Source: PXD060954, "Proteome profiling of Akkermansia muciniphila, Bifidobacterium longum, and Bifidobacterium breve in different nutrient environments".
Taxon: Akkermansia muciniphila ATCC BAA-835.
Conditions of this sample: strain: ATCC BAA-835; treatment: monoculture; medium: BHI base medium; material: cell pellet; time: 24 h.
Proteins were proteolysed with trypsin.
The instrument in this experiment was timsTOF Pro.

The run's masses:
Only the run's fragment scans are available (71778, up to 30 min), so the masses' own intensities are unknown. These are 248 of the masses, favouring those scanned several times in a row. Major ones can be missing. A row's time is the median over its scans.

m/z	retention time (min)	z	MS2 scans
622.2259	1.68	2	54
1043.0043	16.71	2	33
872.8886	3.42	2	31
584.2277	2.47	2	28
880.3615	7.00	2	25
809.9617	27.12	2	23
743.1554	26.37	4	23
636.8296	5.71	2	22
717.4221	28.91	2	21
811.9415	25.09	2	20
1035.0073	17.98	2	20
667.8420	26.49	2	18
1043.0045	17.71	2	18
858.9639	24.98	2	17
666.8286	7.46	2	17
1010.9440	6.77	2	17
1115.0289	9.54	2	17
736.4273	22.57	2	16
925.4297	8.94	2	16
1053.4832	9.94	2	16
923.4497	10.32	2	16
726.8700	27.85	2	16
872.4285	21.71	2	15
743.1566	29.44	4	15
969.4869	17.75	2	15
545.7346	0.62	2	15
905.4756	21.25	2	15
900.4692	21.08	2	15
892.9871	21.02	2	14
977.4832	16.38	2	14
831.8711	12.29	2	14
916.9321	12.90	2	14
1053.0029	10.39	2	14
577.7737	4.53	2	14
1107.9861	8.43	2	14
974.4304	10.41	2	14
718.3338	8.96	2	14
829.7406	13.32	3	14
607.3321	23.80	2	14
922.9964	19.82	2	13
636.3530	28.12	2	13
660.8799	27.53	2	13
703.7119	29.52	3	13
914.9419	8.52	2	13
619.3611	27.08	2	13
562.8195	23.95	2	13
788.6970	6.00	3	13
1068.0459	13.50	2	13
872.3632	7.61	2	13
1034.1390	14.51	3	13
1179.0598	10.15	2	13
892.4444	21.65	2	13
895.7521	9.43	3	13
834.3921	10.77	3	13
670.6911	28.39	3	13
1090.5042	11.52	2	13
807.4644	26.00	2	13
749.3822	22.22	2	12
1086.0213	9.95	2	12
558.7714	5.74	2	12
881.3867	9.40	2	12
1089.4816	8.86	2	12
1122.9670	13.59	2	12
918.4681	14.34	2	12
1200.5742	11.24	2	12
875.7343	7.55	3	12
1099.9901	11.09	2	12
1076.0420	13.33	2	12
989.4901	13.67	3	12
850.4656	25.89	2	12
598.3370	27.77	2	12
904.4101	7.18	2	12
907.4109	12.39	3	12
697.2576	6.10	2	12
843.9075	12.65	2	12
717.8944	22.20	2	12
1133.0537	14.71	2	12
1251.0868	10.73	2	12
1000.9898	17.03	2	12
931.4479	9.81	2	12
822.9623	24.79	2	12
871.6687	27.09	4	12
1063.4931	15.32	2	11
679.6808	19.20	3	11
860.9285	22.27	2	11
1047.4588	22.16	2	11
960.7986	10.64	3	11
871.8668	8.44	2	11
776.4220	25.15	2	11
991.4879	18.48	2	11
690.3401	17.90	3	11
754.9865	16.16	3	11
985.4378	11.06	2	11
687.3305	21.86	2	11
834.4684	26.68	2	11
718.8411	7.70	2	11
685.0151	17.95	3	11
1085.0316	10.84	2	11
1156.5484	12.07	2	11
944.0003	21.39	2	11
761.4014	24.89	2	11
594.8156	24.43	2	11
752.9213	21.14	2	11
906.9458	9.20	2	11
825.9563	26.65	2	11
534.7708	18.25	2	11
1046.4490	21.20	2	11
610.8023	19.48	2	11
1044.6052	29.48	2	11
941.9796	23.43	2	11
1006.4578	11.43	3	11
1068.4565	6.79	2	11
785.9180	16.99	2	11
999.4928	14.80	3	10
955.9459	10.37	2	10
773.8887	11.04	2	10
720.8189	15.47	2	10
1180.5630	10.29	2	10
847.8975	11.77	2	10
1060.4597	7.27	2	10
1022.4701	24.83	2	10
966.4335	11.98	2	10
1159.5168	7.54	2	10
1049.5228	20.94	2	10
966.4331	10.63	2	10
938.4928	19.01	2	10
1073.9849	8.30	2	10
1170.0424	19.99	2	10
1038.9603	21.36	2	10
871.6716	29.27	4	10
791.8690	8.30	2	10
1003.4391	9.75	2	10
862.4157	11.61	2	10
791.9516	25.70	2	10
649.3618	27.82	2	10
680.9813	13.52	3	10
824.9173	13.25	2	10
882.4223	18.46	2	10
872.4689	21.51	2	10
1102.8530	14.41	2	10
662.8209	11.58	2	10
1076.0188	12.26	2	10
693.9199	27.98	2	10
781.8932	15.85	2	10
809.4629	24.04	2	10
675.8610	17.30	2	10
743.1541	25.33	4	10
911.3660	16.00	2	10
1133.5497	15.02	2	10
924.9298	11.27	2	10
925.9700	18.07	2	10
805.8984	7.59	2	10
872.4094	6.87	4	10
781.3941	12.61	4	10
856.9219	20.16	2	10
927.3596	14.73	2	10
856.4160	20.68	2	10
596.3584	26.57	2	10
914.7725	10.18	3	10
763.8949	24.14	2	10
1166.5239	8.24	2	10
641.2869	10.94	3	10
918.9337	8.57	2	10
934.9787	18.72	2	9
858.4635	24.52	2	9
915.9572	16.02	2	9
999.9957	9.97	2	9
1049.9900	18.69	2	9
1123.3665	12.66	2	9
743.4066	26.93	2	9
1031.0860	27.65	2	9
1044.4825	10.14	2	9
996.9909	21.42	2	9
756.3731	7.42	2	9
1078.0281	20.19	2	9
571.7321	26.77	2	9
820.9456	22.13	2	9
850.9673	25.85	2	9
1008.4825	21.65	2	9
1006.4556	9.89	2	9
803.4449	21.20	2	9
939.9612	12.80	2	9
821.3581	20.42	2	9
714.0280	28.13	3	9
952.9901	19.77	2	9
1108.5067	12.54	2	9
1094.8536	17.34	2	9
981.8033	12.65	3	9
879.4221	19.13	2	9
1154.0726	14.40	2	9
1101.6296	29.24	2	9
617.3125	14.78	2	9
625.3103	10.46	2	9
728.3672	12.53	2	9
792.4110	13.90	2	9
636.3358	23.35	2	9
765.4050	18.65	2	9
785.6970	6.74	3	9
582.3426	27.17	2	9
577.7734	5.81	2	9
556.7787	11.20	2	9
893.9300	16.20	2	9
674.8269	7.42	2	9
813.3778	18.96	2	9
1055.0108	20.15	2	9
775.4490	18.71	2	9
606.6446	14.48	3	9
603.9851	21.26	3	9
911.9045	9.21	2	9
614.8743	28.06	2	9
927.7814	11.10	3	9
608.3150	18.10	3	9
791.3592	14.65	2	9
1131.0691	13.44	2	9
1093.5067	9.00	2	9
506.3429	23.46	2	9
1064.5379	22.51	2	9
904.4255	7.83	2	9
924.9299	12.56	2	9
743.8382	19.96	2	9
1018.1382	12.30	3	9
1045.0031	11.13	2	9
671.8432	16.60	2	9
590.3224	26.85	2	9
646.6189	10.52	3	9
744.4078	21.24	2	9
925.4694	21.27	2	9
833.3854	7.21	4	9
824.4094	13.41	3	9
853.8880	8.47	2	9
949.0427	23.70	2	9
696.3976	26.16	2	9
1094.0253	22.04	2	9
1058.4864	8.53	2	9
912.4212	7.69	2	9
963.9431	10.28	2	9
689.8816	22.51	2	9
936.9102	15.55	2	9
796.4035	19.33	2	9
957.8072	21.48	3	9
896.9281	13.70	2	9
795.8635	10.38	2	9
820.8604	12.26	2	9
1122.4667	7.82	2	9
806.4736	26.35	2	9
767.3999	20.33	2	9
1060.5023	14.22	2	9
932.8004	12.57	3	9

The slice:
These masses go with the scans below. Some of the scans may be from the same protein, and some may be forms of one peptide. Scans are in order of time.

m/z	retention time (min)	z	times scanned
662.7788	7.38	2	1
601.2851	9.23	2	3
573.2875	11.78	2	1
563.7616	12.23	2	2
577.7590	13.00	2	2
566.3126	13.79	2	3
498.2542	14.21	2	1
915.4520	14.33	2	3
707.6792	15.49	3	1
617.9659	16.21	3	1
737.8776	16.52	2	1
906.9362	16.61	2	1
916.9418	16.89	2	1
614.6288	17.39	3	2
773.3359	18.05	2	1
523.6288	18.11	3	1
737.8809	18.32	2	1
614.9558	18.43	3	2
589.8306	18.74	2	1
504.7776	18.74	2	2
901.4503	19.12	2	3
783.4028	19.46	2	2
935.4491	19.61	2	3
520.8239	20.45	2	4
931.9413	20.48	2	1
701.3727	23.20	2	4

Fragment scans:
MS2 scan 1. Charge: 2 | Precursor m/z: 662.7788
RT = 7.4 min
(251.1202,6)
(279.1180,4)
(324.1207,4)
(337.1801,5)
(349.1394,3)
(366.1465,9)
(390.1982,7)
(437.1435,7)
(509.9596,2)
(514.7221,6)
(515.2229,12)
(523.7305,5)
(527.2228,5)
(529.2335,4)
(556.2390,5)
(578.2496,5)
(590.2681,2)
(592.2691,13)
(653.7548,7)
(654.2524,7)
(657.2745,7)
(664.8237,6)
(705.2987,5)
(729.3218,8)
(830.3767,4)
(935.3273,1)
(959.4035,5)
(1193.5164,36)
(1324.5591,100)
Plausible peptides:
1. MFSETHSDSQR [almost certain, 99%]
Protein: histidine kinase (Amuc_0827, B2UQC5)
Interpreted peaks: 251.1202 a2; 279.1180 b2; 366.1465 b3; 514.7221 y9-H2O^2+; 515.2229 y9-NH3^2+; 523.7305 y9^2+; 592.2691 y5; 729.3218 y6; 830.3767 y7; 959.4035 y8; 1193.5164 y10; 1324.5591 precursor

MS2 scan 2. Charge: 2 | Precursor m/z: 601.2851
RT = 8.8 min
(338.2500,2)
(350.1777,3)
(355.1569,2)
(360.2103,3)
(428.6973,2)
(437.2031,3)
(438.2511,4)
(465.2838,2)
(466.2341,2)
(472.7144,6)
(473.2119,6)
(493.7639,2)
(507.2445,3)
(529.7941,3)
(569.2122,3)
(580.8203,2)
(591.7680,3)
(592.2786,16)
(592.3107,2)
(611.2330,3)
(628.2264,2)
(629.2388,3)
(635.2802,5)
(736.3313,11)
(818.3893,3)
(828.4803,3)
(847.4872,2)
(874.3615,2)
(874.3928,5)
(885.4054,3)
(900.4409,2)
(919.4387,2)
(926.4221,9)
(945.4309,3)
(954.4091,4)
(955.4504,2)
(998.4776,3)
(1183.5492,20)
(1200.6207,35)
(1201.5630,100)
Plausible peptides:
1. SGIAHTMEEAR [highly likely, 90%]
Protein: Carbamoyl phosphate synthase large chain (carB, B2URJ1)
Interpreted peaks: 437.2031 y7^2+; 466.2341 b5; 472.7144 y8^2+; 473.2119 y8^2+ isotope; 592.2786 precursor-H2O^2+; 635.2802 y5; 736.3313 y6; 926.4221 y8-H2O; 1201.5630 precursor

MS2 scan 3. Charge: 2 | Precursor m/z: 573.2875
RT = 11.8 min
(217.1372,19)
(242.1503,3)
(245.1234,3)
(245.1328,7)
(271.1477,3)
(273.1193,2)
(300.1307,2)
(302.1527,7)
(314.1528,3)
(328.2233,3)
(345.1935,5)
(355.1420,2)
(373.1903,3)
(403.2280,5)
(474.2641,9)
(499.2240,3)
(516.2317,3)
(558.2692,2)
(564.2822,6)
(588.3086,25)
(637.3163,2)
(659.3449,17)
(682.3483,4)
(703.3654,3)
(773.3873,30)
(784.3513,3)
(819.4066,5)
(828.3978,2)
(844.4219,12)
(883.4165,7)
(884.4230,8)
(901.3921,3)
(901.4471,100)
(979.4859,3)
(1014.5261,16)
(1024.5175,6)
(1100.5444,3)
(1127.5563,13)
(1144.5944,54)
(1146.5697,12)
Plausible peptides:
1. MIGANANAIDR [almost certain, 99%]
Protein: Carbamoyl phosphate synthase large chain (carB, B2URJ1)
Interpreted peaks: 217.1372 a2; 242.1503 int IGA; 245.1328 b2; 273.1193 y2-NH3; 300.1307 int NAN; 302.1527 b3; 345.1935 a4; 373.1903 b4; 403.2280 y3; 474.2641 y4; 558.2692 b6; 564.2822 precursor-H2O^2+; 588.3086 y5; 659.3449 y6; 773.3873 y7; 844.4219 y8; 884.4230 y9-NH3; 901.4471 y9; 1014.5261 y10

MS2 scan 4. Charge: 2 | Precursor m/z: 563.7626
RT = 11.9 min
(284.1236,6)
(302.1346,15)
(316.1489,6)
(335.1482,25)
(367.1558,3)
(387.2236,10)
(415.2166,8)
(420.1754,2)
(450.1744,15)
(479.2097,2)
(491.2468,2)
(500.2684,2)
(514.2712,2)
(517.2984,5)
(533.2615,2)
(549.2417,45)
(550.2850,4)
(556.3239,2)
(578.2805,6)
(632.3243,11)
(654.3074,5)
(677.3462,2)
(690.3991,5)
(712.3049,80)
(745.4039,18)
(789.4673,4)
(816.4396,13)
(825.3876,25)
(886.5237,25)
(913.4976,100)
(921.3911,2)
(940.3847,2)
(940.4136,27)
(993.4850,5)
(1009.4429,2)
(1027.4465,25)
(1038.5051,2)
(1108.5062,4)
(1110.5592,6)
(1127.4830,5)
Plausible peptides:
1. VSDLYVDC(+57.02)R [almost certain, 99%]
Protein: Orotate phosphoribosyltransferase (pyrE, B2UPP1)
Interpreted peaks: 284.1236 b3-H2O; 302.1346 b3; 316.1489 int SDL; 335.1482 y2; 387.2236 a4; 415.2166 b4; 450.1744 y3; 479.2097 int SDLY; 491.2468 int DLYV; 549.2417 y4; 550.2850 a5; 578.2805 b5; 677.3462 b6; 712.3049 y5; 825.3876 y6; 940.4136 y7; 1009.4429 y8-H2O; 1027.4465 y8

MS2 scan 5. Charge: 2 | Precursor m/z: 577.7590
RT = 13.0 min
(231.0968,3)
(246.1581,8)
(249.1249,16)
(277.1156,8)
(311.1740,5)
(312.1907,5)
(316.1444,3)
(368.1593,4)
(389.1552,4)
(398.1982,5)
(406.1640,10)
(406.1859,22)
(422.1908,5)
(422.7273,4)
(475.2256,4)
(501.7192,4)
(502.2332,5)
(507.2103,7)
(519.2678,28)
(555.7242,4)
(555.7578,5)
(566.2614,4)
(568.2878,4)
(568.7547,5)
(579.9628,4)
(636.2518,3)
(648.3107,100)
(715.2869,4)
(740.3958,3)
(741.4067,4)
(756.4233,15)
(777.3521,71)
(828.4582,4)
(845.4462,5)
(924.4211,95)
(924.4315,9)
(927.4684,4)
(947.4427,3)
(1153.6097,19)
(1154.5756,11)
Plausible peptides:
1. TEFEEIC(+57.02)AR [almost certain, 99%]
Protein: Carbamoyl phosphate synthase large chain (carB, B2URJ1)
Interpreted peaks: 231.0968 b2; 246.1581 y2; 249.1249 int EF-CO; 277.1156 int EF; 316.1444 y5-NH3^2+; 389.1552 y3-NH3; 406.1859 y3; 507.2103 b4; 519.2678 y4; 568.7547 precursor-H2O^2+; 636.2518 b5; 648.3107 y5; 777.3521 y6; 924.4211 y7

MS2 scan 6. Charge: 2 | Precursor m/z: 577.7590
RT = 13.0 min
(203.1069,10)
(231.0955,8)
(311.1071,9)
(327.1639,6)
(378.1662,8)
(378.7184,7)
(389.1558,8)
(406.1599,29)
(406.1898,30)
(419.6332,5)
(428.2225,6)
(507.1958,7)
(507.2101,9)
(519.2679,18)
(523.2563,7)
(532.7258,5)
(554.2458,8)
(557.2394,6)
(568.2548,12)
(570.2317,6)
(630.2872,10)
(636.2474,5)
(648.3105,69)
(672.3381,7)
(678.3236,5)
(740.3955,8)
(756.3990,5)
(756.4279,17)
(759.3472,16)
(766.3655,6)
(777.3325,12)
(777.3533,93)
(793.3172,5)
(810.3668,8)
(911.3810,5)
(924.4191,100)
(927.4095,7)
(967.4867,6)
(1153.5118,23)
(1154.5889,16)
Same precursor as scan 5 and at about the same time. Recurring here: that scan's b2, b4, b5, y3, y4, y5, y6 and y7.
Plausible peptides:
1. TEFEEIC(+57.02)AR [almost certain, 99%]
Protein: Carbamoyl phosphate synthase large chain (carB, B2URJ1)
Interpreted peaks: 231.0955 b2; 378.1662 b3; 389.1558 y3-NH3; 406.1599 int EFE; 406.1898 y3; 507.2101 b4; 519.2679 y4; 636.2474 b5; 648.3105 y5; 759.3472 y6-H2O; 777.3533 y6; 924.4191 y7

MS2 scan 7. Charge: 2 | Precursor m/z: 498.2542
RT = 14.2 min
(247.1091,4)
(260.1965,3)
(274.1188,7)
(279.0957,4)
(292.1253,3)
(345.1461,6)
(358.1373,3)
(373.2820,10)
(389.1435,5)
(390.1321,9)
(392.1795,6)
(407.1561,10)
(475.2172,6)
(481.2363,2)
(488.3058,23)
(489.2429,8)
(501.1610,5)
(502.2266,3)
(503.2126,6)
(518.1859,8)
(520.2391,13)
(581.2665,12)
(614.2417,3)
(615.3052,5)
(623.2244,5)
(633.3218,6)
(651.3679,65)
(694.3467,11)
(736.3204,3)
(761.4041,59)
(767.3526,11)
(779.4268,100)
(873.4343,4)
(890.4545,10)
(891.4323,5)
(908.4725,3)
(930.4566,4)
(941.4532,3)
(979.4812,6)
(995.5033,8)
Plausible peptides:
1. SEQYDLLK [almost certain, 99%]
Protein: Orotate phosphoribosyltransferase (pyrE, B2UPP1)
Interpreted peaks: 260.1965 y2; 279.0957 int YD; 345.1461 b3; 373.2820 y3; 392.1795 int YDL; 407.1561 int QYD; 488.3058 y4; 489.2429 precursor-H2O^2+; 520.2391 int QYDL; 623.2244 b5; 651.3679 y5; 736.3204 b6; 761.4041 y6-H2O; 779.4268 y6; 890.4545 y7-H2O; 891.4323 y7-NH3; 908.4725 y7; 995.5033 precursor

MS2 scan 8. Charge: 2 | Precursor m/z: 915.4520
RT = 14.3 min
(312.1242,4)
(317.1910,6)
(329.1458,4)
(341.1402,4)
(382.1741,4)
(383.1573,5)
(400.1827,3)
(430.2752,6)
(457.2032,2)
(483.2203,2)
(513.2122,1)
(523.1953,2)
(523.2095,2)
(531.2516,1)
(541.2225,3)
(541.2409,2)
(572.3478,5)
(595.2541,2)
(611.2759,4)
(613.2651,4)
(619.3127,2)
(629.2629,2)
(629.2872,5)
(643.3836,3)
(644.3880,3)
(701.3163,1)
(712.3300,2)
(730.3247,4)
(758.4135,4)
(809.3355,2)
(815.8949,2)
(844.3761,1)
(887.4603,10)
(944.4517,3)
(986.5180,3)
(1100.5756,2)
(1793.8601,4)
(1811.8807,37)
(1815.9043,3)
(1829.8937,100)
Plausible peptides:
1. QAEAGTATNVEDAAAIAAR [almost certain, 99%]
Protein: Carbamoyl phosphate synthase large chain (carB, B2URJ1)
Interpreted peaks: 312.1242 b3-NH3; 317.1910 y3; 329.1458 b3; 382.1741 b4-H2O; 383.1573 b4-NH3; 400.1827 b4; 430.2752 y4; 457.2032 b5; 541.2225 b6-NH3; 572.3478 y6; 611.2759 b7-H2O; 629.2872 b7; 643.3836 y7; 712.3300 b8-H2O; 730.3247 b8; 758.4135 y8; 815.8949 y17^2+; 844.3761 b9; 887.4603 y9; 986.5180 y10; 1100.5756 y11; 1829.8937 precursor

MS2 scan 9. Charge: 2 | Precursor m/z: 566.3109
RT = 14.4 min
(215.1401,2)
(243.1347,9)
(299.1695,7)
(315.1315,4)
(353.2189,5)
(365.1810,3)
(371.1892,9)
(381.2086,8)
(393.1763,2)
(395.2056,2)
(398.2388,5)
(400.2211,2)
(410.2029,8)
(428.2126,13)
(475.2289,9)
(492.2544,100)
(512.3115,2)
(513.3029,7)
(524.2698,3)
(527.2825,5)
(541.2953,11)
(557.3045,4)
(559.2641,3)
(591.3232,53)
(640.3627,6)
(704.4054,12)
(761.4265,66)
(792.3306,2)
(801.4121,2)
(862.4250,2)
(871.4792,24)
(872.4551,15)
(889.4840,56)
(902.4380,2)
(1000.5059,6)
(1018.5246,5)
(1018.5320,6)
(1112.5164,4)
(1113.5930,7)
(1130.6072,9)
Plausible peptides:
1. LEQGIVPGYR [almost certain, 99%]
Protein: Carbamoyl phosphate synthase large chain (carB, B2URJ1)
Interpreted peaks: 215.1401 a2; 243.1347 b2; 299.1695 int QGI; 371.1892 b3; 395.2056 y3; 398.2388 int QGIV; 410.2029 b4-H2O; 428.2126 b4; 475.2289 y4-NH3; 492.2544 y4; 513.3029 a5; 524.2698 b5-NH3; 541.2953 b5; 557.3045 precursor-H2O^2+; 591.3232 y5; 640.3627 b6; 704.4054 y6; 761.4265 y7; 872.4551 y8-NH3; 889.4840 y8; 1018.5320 y9

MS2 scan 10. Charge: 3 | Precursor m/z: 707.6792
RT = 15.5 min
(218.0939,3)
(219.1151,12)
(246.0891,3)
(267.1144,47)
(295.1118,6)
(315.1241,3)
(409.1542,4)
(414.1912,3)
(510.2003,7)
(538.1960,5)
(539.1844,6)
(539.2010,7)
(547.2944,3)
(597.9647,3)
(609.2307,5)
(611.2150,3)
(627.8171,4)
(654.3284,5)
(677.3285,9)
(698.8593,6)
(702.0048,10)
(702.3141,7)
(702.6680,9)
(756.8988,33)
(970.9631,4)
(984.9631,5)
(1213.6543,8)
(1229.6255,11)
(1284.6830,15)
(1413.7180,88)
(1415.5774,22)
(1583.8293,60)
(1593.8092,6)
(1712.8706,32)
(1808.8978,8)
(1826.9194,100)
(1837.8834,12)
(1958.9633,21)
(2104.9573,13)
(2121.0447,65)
Plausible peptides:
1. YMNEAVEASEERPVLIDR [highly likely, 90%]
Protein: Carbamoyl phosphate synthase large chain (carB, B2URJ1)
Interpreted peaks: 218.0939 int MN-CO; 246.0891 int MN; 267.1144 a2; 295.1118 b2; 409.1542 b3; 510.2003 a4; 538.1960 b4; 609.2307 b5; 698.8593 y12-NH3^2+; 702.0048 precursor-NH3^3+; 756.8988 y13^2+; 970.9631 y17-NH3^2+; 1213.6543 y10; 1284.6830 y11; 1413.7180 y12; 1583.8293 y14; 1712.8706 y15; 1808.8978 y16-H2O; 1826.9194 y16

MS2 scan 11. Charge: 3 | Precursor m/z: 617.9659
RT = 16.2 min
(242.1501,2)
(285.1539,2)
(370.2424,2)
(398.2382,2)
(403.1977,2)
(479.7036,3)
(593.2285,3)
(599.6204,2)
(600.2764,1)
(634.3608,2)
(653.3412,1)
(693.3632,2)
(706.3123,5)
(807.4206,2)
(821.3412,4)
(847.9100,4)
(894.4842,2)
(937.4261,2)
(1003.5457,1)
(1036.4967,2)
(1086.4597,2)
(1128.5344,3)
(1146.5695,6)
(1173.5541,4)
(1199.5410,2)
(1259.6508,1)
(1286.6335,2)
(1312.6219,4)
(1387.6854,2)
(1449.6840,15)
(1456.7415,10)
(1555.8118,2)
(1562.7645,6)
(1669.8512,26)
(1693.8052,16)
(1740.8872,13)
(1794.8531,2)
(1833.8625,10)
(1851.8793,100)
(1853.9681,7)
Plausible peptides:
1. GTMIHLLQHDIEC(+57.02)ER [almost certain, 99%]
Protein: Carbamoyl phosphate synthase large chain (carB, B2URJ1)
Interpreted peaks: 403.1977 b4; 479.7036 y7^2+; 593.2285 y4; 600.2764 y9^2+; 653.3412 b6; 706.3123 y5; 821.3412 y6; 894.4842 b8; 1086.4597 y8; 1146.5695 b10; 1199.5410 y9; 1259.6508 b11; 1312.6219 y10; 1449.6840 y11; 1562.7645 y12; 1693.8052 y13; 1794.8531 y14; 1851.8793 precursor
Likely interfering peptide: LAGGVAVIHVGAATETEMK, charge 3, m/z 618.66; its peaks: 242.1501 b3; 398.2382 b5; 937.4261 y9; 1036.4967 y10; 1173.5541 y11; 1286.6335 y12; 1456.7415 y14; 1555.8118 y15; 1669.8512 y17; 1740.8872 y18

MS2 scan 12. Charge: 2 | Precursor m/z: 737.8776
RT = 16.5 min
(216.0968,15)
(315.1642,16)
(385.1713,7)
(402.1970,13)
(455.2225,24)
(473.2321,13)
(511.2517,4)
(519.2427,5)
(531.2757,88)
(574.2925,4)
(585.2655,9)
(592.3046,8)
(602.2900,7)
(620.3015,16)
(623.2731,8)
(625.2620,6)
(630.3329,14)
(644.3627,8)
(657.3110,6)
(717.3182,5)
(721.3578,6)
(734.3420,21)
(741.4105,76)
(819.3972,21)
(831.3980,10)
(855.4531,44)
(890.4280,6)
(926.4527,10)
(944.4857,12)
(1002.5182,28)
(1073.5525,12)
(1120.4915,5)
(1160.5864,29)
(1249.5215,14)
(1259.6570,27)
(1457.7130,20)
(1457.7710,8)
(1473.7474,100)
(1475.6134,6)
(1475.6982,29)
Plausible peptides:
1. SQVSAFNPLPTEGK [almost certain, 99%]
Protein: Carbamoyl phosphate synthase large chain (carB, B2URJ1)
Interpreted peaks: 216.0968 b2; 315.1642 b3; 385.1713 b4-NH3; 402.1970 b4; 455.2225 b5-H2O; 473.2321 b5; 531.2757 y5; 592.3046 a6; 602.2900 b6-H2O; 620.3015 b6; 630.3329 y12^2+; 644.3627 y6; 717.3182 b7-NH3; 734.3420 b7; 741.4105 y7; 831.3980 b8; 855.4531 y8; 944.4857 b9; 1002.5182 y9; 1073.5525 y10; 1160.5864 y11; 1259.6570 y12

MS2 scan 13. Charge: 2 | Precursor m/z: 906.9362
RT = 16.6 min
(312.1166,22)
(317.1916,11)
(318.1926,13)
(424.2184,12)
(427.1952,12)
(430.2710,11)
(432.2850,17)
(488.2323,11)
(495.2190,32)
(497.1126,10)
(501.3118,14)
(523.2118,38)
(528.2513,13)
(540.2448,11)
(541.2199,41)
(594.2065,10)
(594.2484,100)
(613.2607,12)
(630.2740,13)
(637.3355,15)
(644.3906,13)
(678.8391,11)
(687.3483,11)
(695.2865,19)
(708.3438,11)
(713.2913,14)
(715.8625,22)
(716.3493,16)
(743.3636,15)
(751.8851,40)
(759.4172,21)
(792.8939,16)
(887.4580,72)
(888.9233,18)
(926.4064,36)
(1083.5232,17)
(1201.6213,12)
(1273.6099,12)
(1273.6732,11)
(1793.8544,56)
Against scan 8, this peptide measures about 17.03 Da lighter. Shared peaks include that scan's y3, y4 and y9. Shifted by that mass: scan 8's b3 to 312.1166, b8 to 713.2913.
Plausible peptides:
1. (-17.03)-QAEAGTATNVEDAAAIAAR [almost certain, 99%]
Protein: Carbamoyl phosphate synthase large chain (carB, B2URJ1)
Interpreted peaks: 312.1166 b3; 317.1916 y3; 430.2710 y4; 501.3118 y5; 523.2118 b6-H2O; 541.2199 b6; 594.2484 b7-H2O; 678.8391 y14-NH3^2+; 687.3483 y14^2+; 695.2865 b8-H2O; 713.2913 b8; 715.8625 y15^2+; 887.4580 y9; 926.4064 b10; 1083.5232 y11-NH3; 1201.6213 y12

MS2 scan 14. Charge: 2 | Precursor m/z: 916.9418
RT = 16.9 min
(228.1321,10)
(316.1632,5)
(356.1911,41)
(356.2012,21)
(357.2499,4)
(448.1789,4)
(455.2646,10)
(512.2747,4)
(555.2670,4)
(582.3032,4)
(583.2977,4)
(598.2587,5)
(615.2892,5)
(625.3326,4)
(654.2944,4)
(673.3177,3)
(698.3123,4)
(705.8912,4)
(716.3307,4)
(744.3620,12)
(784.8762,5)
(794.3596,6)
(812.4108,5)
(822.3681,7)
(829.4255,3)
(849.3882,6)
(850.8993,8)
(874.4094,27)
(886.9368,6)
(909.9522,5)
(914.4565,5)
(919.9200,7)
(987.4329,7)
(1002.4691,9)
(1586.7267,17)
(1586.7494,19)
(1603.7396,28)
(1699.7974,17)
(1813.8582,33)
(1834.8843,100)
Plausible peptides:
1. NLQVC(+57.02)TIQEYHAQNL selected as M+2 [almost certain, 99%]
Protein: Carbamoyl phosphate synthase large chain (carB, B2URJ1)
Interpreted peaks: 228.1321 b2; 356.1911 b3; 455.2646 b4; 582.3032 y5; 598.2587 b5-NH3; 615.2892 b5; 716.3307 b6; 784.8762 b13-NH3^2+; 812.4108 b7-NH3; 829.4255 b7; 874.4094 y7; 1002.4691 y8; 1586.7267 y13-NH3; 1603.7396 y13; 1699.7974 b14

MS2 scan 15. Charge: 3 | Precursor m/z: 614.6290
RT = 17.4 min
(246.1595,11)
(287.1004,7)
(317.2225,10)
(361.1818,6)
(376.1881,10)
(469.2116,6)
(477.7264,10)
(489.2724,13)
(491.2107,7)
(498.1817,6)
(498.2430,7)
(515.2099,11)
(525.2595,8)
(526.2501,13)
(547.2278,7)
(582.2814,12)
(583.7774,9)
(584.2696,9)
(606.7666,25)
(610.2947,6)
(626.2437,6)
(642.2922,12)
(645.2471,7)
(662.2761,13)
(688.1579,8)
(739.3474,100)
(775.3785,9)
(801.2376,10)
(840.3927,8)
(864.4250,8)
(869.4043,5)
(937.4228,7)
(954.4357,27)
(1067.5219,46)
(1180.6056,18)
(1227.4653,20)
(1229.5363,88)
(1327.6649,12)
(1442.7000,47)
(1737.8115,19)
Plausible peptides:
1. NGDIDFIINTPGSHDAR [almost certain, 99%]
Protein: Carbamoyl phosphate synthase large chain (carB, B2URJ1)
Interpreted peaks: 246.1595 y2; 287.1004 b3; 361.1818 y3; 376.1881 int IDF; 469.2116 y9-NH3^2+; 477.7264 y9^2+; 489.2724 int IDFI; 491.2107 int DIDF; 498.1817 b5-NH3; 498.2430 y4; 515.2099 b5; 525.2595 y10-H2O^2+; 642.2922 y6; 645.2471 b6-NH3; 662.2761 b6; 739.3474 y7; 840.3927 y8; 864.4250 y16^2+; 937.4228 y9-NH3; 954.4357 y9; 1067.5219 y10; 1180.6056 y11; 1327.6649 y12; 1442.7000 y13

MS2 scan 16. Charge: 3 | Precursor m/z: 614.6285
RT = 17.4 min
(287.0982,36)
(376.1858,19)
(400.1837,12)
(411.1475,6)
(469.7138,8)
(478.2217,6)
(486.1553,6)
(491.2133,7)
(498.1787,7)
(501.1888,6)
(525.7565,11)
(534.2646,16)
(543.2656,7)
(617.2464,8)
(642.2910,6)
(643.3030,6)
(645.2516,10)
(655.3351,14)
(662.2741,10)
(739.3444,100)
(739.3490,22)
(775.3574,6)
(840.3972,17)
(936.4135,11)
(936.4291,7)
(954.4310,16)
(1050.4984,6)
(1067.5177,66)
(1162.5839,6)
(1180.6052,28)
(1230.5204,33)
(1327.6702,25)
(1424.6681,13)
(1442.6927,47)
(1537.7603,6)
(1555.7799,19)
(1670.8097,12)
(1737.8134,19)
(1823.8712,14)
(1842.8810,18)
Same precursor as scan 15 and at about the same time. The peaks in common include scan 15's y6, y7, y8, y9, y10, y11, y12 and y13.
Plausible peptides:
1. NGDIDFIINTPGSHDAR [almost certain, 99%]
Protein: Carbamoyl phosphate synthase large chain (carB, B2URJ1)
Interpreted peaks: 287.0982 b3; 376.1858 int IDF; 400.1837 b4; 491.2133 int DIDF; 498.1787 b5-NH3; 525.7565 y10-NH3^2+; 534.2646 y10^2+; 642.2910 y6; 645.2516 b6-NH3; 655.3351 y12-H2O^2+; 662.2741 b6; 739.3490 y7; 775.3574 b7; 840.3972 y8; 936.4291 y9-H2O; 954.4310 y9; 1050.4984 y10-NH3; 1067.5177 y10; 1162.5839 y11-H2O; 1180.6052 y11; 1327.6702 y12; 1424.6681 y13-H2O; 1442.6927 y13; 1537.7603 y14-H2O; 1555.7799 y14; 1670.8097 y15

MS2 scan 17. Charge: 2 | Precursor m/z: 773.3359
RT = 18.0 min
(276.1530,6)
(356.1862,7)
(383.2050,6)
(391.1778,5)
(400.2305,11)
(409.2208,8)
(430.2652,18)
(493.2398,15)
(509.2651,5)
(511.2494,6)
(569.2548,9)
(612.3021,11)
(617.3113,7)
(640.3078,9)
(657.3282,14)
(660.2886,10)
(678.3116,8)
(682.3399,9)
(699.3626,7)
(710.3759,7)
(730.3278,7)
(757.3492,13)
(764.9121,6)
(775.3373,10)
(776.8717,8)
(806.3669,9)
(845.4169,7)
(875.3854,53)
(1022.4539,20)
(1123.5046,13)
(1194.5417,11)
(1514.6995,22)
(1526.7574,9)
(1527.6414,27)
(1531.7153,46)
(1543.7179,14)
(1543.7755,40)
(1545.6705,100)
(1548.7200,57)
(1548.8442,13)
Plausible peptides: none found

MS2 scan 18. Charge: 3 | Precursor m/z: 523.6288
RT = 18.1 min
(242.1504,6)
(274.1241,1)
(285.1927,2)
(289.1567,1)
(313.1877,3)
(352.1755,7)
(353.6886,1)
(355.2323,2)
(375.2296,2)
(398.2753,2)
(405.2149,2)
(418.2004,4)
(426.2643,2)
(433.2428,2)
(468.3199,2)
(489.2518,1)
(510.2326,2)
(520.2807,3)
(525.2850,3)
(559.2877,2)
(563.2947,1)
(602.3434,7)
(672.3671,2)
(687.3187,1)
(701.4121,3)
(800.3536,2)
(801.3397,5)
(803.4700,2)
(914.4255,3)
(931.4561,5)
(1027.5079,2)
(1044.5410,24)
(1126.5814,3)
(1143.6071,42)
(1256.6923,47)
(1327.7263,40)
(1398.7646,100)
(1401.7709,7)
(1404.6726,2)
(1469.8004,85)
Plausible peptides:
1. VAAALVLLDREEGGR [almost certain, 99%]
Protein: Orotate phosphoribosyltransferase (pyrE, B2UPP1)
Interpreted peaks: 242.1504 b3; 274.1241 y5^2+; 285.1927 a4; 289.1567 y3; 313.1877 b4; 352.1755 y6^2+; 355.2323 int AALV; 398.2753 a5; 418.2004 y4; 426.2643 b5; 563.2947 y10-H2O^2+; 800.3536 y7-H2O; 801.3397 y7-NH3; 914.4255 y8-NH3; 931.4561 y8; 1027.5079 y9-NH3; 1044.5410 y9; 1126.5814 y10-NH3; 1143.6071 y10; 1256.6923 y11; 1327.7263 y12; 1398.7646 y13; 1469.8004 y14

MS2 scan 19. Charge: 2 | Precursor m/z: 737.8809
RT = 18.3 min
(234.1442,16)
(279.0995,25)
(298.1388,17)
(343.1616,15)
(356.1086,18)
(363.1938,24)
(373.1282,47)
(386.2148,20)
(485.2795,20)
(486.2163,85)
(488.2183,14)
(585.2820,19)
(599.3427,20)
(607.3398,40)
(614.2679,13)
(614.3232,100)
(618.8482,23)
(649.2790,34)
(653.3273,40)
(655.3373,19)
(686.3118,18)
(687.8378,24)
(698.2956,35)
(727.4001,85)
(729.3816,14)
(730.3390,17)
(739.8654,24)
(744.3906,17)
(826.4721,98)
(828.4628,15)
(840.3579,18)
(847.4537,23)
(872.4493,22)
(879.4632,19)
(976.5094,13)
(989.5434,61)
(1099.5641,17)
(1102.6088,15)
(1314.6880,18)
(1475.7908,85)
Plausible peptides:
1. DEQLYVIEVNPR [almost certain, 99%]
Protein: Carbamoyl phosphate synthase large chain (carB, B2URJ1)
Interpreted peaks: 343.1616 int EVN; 356.1086 b3-NH3; 373.1282 b3; 386.2148 y3; 485.2795 y4; 486.2163 b4; 607.3398 y10-NH3^2+; 614.3232 y5; 649.2790 b5; 727.4001 y6; 729.3816 precursor-NH3^2+; 730.3390 b6-H2O; 826.4721 y7; 989.5434 y8; 1102.6088 y9

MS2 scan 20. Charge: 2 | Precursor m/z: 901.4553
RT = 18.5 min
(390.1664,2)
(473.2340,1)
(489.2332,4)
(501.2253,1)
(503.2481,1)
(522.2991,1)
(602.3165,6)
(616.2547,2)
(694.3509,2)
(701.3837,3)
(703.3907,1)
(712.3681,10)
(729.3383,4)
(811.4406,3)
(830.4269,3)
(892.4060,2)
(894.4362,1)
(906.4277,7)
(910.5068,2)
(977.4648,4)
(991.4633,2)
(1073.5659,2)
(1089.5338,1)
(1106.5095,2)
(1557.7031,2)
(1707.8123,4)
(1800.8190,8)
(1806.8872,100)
Plausible peptides:
1. GSDQIDIYVVPAASGPGR [highly likely, 90%]
Protein: histidine kinase (Amuc_0827, B2UQC5)
Interpreted peaks: 473.2340 a5; 501.2253 b5; 616.2547 b6; 694.3509 y8-H2O; 712.3681 y8; 729.3383 b7; 811.4406 y9; 892.4060 b8; 910.5068 y10; 991.4633 b9; 1073.5659 y11

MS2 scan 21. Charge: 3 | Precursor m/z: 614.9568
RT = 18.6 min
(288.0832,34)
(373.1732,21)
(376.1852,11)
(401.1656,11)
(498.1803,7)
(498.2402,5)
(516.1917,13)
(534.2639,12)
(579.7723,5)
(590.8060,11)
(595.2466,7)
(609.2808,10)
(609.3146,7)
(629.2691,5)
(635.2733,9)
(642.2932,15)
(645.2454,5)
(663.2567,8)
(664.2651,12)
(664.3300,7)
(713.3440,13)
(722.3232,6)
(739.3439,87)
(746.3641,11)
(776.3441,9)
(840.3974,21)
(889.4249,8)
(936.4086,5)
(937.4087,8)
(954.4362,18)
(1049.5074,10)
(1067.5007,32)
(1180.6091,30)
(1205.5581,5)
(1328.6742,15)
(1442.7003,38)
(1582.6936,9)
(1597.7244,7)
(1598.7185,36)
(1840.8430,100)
Relative to scan 15, this peptide measures about 0.98 Da heavier. Shared peaks include scan 15's y4, y6, y7, y8, y9, y11 and y13. Moved by the same mass: scan 15's b3 to 288.0832, b5 to 516.1917, b6 to 663.2567.
Plausible peptides:
1. N(+0.98)GDIDFIINTPGSHDAR [almost certain, 98%]
Protein: Carbamoyl phosphate synthase large chain (carB, B2URJ1)
Interpreted peaks: 288.0832 b3; 373.1732 a4; 376.1852 int IDF; 401.1656 b4; 498.1803 b5-H2O; 498.2402 y4; 516.1917 b5; 534.2639 y10^2+; 590.8060 y11^2+; 609.2808 precursor-NH3^3+; 642.2932 y6; 645.2454 b6-H2O; 663.2567 b6; 713.3440 y13-NH3^2+; 722.3232 y7-NH3; 739.3439 y7; 776.3441 b7; 840.3974 y8; 889.4249 b8; 937.4087 y9-NH3; 954.4362 y9; 1049.5074 y10-H2O; 1180.6091 y11; 1442.7003 y13

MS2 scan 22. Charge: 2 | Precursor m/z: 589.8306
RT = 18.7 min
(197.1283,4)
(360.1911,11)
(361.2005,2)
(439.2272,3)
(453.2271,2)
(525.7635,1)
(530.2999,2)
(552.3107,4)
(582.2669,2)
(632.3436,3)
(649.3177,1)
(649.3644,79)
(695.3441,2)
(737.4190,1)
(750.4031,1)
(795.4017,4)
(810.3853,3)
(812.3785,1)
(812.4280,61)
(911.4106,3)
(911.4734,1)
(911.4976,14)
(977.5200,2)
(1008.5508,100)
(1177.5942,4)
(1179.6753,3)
Plausible peptides:
1. GIPVYPLYTR [almost certain, 99%]
Protein: Orotate phosphoribosyltransferase (pyrE, B2UPP1)
Interpreted peaks: 197.1283 int PV; 360.1911 int PVY; 439.2272 y3; 530.2999 b5; 552.3107 y4; 632.3436 y5-NH3; 649.3644 y5; 795.4017 y6-NH3; 812.4280 y6; 911.4976 y7; 1008.5508 y8

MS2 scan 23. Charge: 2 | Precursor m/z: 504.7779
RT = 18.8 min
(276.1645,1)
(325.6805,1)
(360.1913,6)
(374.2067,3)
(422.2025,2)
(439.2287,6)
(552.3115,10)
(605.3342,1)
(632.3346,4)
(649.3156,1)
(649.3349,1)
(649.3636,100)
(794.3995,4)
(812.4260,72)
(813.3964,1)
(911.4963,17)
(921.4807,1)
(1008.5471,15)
Against scan 22, this peptide measures about 170.11 Da lighter. The peaks in common include that scan's y3, y4, y5, y6 and y7. Shifted by that mass: that scan's b5 to 360.1913 (b3 here).
Plausible peptides:
1. PVYPLYTR [almost certain, 99%]
Protein: Orotate phosphoribosyltransferase (pyrE, B2UPP1)
Interpreted peaks: 276.1645 y2; 360.1913 b3; 374.2067 int YPL; 422.2025 y3-NH3; 439.2287 y3; 552.3115 y4; 632.3346 y5-NH3; 649.3636 y5; 812.4260 y6; 911.4963 y7; 1008.5471 precursor

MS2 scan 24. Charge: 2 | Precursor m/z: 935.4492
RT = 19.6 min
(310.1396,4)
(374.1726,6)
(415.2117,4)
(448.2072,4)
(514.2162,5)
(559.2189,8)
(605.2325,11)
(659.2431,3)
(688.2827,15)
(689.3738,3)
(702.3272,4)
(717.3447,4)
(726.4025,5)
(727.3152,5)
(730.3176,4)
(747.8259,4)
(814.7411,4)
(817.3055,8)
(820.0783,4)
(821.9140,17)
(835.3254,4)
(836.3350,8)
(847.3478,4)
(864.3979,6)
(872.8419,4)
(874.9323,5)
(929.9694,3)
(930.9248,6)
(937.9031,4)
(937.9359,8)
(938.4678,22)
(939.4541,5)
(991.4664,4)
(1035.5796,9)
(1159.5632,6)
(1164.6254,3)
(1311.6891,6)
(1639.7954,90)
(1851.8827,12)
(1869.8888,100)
Plausible peptides:
1. ETPAC(+57.02)FEPTIDYVVTK [highly likely, 90%]
Protein: Carbamoyl phosphate synthase large chain (carB, B2URJ1)
Interpreted peaks: 310.1396 b3-H2O; 374.1726 int FEP; 559.2189 b5; 688.2827 b6-H2O; 817.3055 b7-H2O; 835.3254 b7; 1035.5796 y9; 1164.6254 y10; 1311.6891 y11; 1639.7954 y14; 1869.8888 precursor

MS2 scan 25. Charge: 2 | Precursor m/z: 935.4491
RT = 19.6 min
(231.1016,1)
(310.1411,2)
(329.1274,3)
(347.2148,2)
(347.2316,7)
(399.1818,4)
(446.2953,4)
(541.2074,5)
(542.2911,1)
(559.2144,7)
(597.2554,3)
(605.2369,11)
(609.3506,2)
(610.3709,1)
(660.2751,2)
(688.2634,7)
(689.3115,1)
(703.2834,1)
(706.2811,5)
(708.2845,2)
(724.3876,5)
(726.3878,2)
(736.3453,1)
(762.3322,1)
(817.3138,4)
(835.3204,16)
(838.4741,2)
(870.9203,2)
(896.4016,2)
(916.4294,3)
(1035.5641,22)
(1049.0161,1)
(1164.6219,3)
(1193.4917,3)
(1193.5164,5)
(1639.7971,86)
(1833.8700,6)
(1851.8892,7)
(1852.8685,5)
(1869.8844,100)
Same precursor as scan 24 and at about the same time. Shared peaks include scan 24's b5, b7, y9, y10 and y14.
Plausible peptides:
1. ETPAC(+57.02)FEPTIDYVVTK [almost certain, 99%]
Protein: Carbamoyl phosphate synthase large chain (carB, B2URJ1)
Interpreted peaks: 231.1016 b2; 310.1411 b3-H2O; 329.1274 int PAC(+57.02); 347.2316 y3; 399.1818 b4; 446.2953 y4; 541.2074 b5-H2O; 559.2144 b5; 605.2369 int PAC(+57.02)FE; 609.3506 y5; 688.2634 b6-H2O; 706.2811 b6; 724.3876 y6; 736.3453 y12^2+; 817.3138 b7-H2O; 835.3204 b7; 870.9203 y15^2+; 1035.5641 y9; 1164.6219 y10; 1639.7971 y14; 1869.8844 precursor

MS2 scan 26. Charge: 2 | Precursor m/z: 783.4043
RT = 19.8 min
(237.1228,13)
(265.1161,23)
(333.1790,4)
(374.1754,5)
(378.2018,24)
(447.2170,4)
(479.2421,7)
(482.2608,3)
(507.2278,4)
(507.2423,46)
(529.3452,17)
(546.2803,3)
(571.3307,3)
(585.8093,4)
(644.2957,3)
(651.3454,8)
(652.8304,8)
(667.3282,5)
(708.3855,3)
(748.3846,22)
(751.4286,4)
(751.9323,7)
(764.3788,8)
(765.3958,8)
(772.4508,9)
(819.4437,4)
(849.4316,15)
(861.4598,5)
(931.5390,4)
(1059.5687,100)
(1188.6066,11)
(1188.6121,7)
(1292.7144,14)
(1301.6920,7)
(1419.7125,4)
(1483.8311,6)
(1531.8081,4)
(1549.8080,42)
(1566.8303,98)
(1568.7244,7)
Plausible peptides:
1. TYIEPITPEFVEK [almost certain, 99%]
Protein: Carbamoyl phosphate synthase large chain (carB, B2URJ1)
Interpreted peaks: 237.1228 a2; 265.1161 b2; 378.2018 b3; 507.2423 b4; 585.8093 y10-H2O^2+; 748.3846 y6; 849.4316 y7; 1059.5687 y9; 1188.6121 y10; 1301.6920 y11; 1419.7125 b12

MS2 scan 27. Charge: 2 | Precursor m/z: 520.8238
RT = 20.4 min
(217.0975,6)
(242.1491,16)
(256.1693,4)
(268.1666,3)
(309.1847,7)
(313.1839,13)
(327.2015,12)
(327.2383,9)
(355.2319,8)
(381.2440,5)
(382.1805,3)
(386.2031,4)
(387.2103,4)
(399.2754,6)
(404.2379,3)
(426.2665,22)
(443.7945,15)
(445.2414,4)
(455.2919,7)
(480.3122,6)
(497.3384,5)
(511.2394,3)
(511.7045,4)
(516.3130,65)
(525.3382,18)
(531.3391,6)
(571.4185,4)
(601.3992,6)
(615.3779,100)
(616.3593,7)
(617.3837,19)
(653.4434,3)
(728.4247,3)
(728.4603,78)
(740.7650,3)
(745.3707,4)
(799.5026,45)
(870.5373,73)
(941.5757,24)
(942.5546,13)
Compared with scan 18, this peptide measures about 528.23 Da lighter. Recurring here: that scan's b3, b4 and b5. Shifted by that mass: scan 18's y9 to 516.3130 (y4 here), y10 to 615.3779 (y5 here), y11 to 728.4603 (y6 here), y12 to 799.5026 (y7 here), y13 to 870.5373 (y8 here).
Plausible peptides:
1. VAAALVLLDR [almost certain, 99%]
Protein: Orotate phosphoribosyltransferase (pyrE, B2UPP1)
Interpreted peaks: 242.1491 b3; 313.1839 b4; 327.2015 int AAAL; 355.2319 int AALV; 386.2031 y3-NH3; 426.2665 b5; 516.3130 y4; 525.3382 b6; 615.3779 y5; 728.4603 y6; 799.5026 y7; 870.5373 y8; 941.5757 y9

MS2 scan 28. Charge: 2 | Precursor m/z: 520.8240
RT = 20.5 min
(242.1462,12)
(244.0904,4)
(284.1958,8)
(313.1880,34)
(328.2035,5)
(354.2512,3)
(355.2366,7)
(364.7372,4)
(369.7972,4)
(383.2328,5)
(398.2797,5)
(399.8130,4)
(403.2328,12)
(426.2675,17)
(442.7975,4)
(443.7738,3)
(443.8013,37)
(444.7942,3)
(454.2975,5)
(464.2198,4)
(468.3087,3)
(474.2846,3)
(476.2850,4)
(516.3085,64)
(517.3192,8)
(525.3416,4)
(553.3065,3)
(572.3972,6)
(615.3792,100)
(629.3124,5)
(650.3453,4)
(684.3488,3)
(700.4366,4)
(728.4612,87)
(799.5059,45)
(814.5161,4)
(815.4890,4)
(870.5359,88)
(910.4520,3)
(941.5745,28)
Same precursor as scan 27 and at about the same time. Shared peaks include that scan's b5, b6, y4, y5, y6, y7, y8 and y9.
Plausible peptides:
1. VAAALVLLDR [almost certain, 99%]
Protein: Orotate phosphoribosyltransferase (pyrE, B2UPP1)
Interpreted peaks: 242.1462 b3; 284.1958 int ALV; 313.1880 b4; 364.7372 y6^2+; 403.2328 y3; 426.2675 b5; 516.3085 y4; 525.3416 b6; 615.3792 y5; 728.4612 y6; 799.5059 y7; 870.5359 y8; 941.5745 y9

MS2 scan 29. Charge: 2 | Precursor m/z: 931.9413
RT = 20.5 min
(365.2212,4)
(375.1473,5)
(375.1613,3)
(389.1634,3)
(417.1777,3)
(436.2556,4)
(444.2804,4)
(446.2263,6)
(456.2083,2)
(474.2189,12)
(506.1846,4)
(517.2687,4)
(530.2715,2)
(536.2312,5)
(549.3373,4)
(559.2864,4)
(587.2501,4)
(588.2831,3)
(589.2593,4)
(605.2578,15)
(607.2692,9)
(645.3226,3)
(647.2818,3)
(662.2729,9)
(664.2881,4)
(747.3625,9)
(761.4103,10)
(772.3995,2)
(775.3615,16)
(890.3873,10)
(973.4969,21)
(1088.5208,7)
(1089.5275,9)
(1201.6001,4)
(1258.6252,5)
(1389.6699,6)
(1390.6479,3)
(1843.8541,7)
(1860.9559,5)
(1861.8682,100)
Plausible peptides:
1. STGEVMGIDPDPDIAFAK [almost certain, 99%]
Protein: Carbamoyl phosphate synthase large chain (carB, B2URJ1)
Interpreted peaks: 365.2212 y3; 375.1473 b4; 417.1777 int GEVM; 436.2556 y4; 456.2083 b5-H2O; 474.2189 b5; 549.3373 y5; 587.2501 b6-H2O; 605.2578 b6; 662.2729 b7; 747.3625 a8; 761.4103 y7; 775.3615 b8; 890.3873 b9; 973.4969 y9; 1088.5208 y10; 1089.5275 y10 isotope; 1201.6001 y11; 1258.6252 y12; 1389.6699 y13
Likely interfering peptide: STAEFAGPAELSSFYER, charge 2, m/z 931.43; its peaks: 389.1634 b4; 536.2312 b5; 607.2692 b6; 664.2881 b7

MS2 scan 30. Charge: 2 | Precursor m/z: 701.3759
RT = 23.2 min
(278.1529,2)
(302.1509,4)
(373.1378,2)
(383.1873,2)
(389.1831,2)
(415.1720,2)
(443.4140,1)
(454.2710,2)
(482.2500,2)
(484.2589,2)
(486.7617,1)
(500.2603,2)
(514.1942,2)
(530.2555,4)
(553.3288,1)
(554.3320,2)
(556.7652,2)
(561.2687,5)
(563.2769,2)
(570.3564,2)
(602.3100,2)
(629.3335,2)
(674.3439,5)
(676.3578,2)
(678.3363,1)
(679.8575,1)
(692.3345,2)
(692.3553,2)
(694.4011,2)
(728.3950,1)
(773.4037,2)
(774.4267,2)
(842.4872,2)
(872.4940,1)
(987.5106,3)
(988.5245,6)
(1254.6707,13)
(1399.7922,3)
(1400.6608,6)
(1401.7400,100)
Plausible peptides:
1. FPGIDVVLGPEMK [almost certain, 99%]
Protein: Carbamoyl phosphate synthase large chain (carB, B2URJ1)
Interpreted peaks: 278.1529 y2; 302.1509 b3; 389.1831 y3-H2O; 530.2555 b5; 561.2687 y5; 629.3335 b6; 674.3439 y6; 728.3950 b7; 872.4940 y8; 987.5106 y9; 1254.6707 y12; 1401.7400 precursor

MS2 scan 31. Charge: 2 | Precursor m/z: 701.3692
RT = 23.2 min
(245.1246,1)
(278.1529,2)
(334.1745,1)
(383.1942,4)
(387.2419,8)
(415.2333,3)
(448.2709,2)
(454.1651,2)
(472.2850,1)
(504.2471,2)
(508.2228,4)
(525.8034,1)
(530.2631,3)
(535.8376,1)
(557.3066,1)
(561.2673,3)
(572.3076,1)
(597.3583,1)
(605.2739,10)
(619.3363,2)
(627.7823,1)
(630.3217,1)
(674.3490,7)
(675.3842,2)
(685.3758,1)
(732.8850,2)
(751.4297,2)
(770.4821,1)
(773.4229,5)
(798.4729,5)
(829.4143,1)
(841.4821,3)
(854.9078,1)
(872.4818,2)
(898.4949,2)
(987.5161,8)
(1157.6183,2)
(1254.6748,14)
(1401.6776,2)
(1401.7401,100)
The same precursor as scan 30 and at about the same time. Recurring here: that scan's b5, y2, y5, y6, y8, y9 and y12.
Plausible peptides:
1. FPGIDVVLGPEMK [highly likely, 90%]
Protein: Carbamoyl phosphate synthase large chain (carB, B2URJ1)
Interpreted peaks: 245.1246 b2; 278.1529 y2; 383.1942 int PGID; 415.2333 b4; 504.2471 y4; 530.2631 b5; 561.2673 y5; 619.3363 y12-NH3^2+; 674.3490 y6; 773.4229 y7; 841.4821 b8; 872.4818 y8; 898.4949 b9; 987.5161 y9; 1157.6183 y11; 1254.6748 y12; 1401.7401 precursor

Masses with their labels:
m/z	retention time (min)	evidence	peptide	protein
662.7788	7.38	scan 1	MFSETHSDSQR	histidine kinase (B2UQC5)
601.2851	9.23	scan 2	SGIAHTMEEAR	carB
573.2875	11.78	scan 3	MIGANANAIDR	carB
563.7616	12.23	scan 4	VSDLYVDC(+57.02)R	pyrE
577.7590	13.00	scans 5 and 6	TEFEEIC(+57.02)AR	carB
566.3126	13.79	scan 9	LEQGIVPGYR	carB
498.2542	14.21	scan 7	SEQYDLLK	pyrE
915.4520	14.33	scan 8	QAEAGTATNVEDAAAIAAR	carB
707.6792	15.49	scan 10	YMNEAVEASEERPVLIDR	carB
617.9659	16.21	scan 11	GTMIHLLQHDIEC(+57.02)ER	carB
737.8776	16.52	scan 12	SQVSAFNPLPTEGK	carB
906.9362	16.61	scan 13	(-17.03)-QAEAGTATNVEDAAAIAAR	carB
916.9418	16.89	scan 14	NLQVC(+57.02)TIQEYHAQNL selected as M+2	carB
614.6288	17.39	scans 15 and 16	NGDIDFIINTPGSHDAR	carB
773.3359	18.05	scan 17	no label	-
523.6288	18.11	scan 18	VAAALVLLDREEGGR	pyrE
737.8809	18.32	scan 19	DEQLYVIEVNPR	carB
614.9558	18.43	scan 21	N(+0.98)GDIDFIINTPGSHDAR	carB
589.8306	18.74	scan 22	GIPVYPLYTR	pyrE
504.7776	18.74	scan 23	PVYPLYTR	pyrE
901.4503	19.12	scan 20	GSDQIDIYVVPAASGPGR	histidine kinase (B2UQC5)
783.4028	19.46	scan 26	TYIEPITPEFVEK	carB
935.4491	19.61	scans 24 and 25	ETPAC(+57.02)FEPTIDYVVTK	carB
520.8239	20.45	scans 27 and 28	VAAALVLLDR	pyrE
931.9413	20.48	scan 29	STGEVMGIDPDPDIAFAK	carB
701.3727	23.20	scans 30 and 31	FPGIDVVLGPEMK	carB

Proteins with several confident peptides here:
- Scans 1 and 20: 2 peptides of histidine kinase (Amuc_0827, B2UQC5). These scans cover residues 1-11 and 370-387 of its 892 residues.
- Scans 2, 3, 5, 6, 8, 9, 10, 11, 12, 13, 14, 15, 16, 19, 21, 24, 25, 26, 29, 30 and 31: 15 peptides of Carbamoyl phosphate synthase large chain (carB, B2URJ1). These scans cover residues 64-76, 115-125, 146-156, 187-195, 343-358, 510-519, 680-698, 728-745, 825-836, 891-935, 967-981, 999-1015 and 1053-1067 of its 1067 residues.
- Scans 4, 7, 18, 22, 23, 27 and 28: 6 peptides of Orotate phosphoribosyltransferase (pyrE, B2UPP1). These scans cover residues 2-9, 29-37, 153-167 and 174-183 of its 189 residues.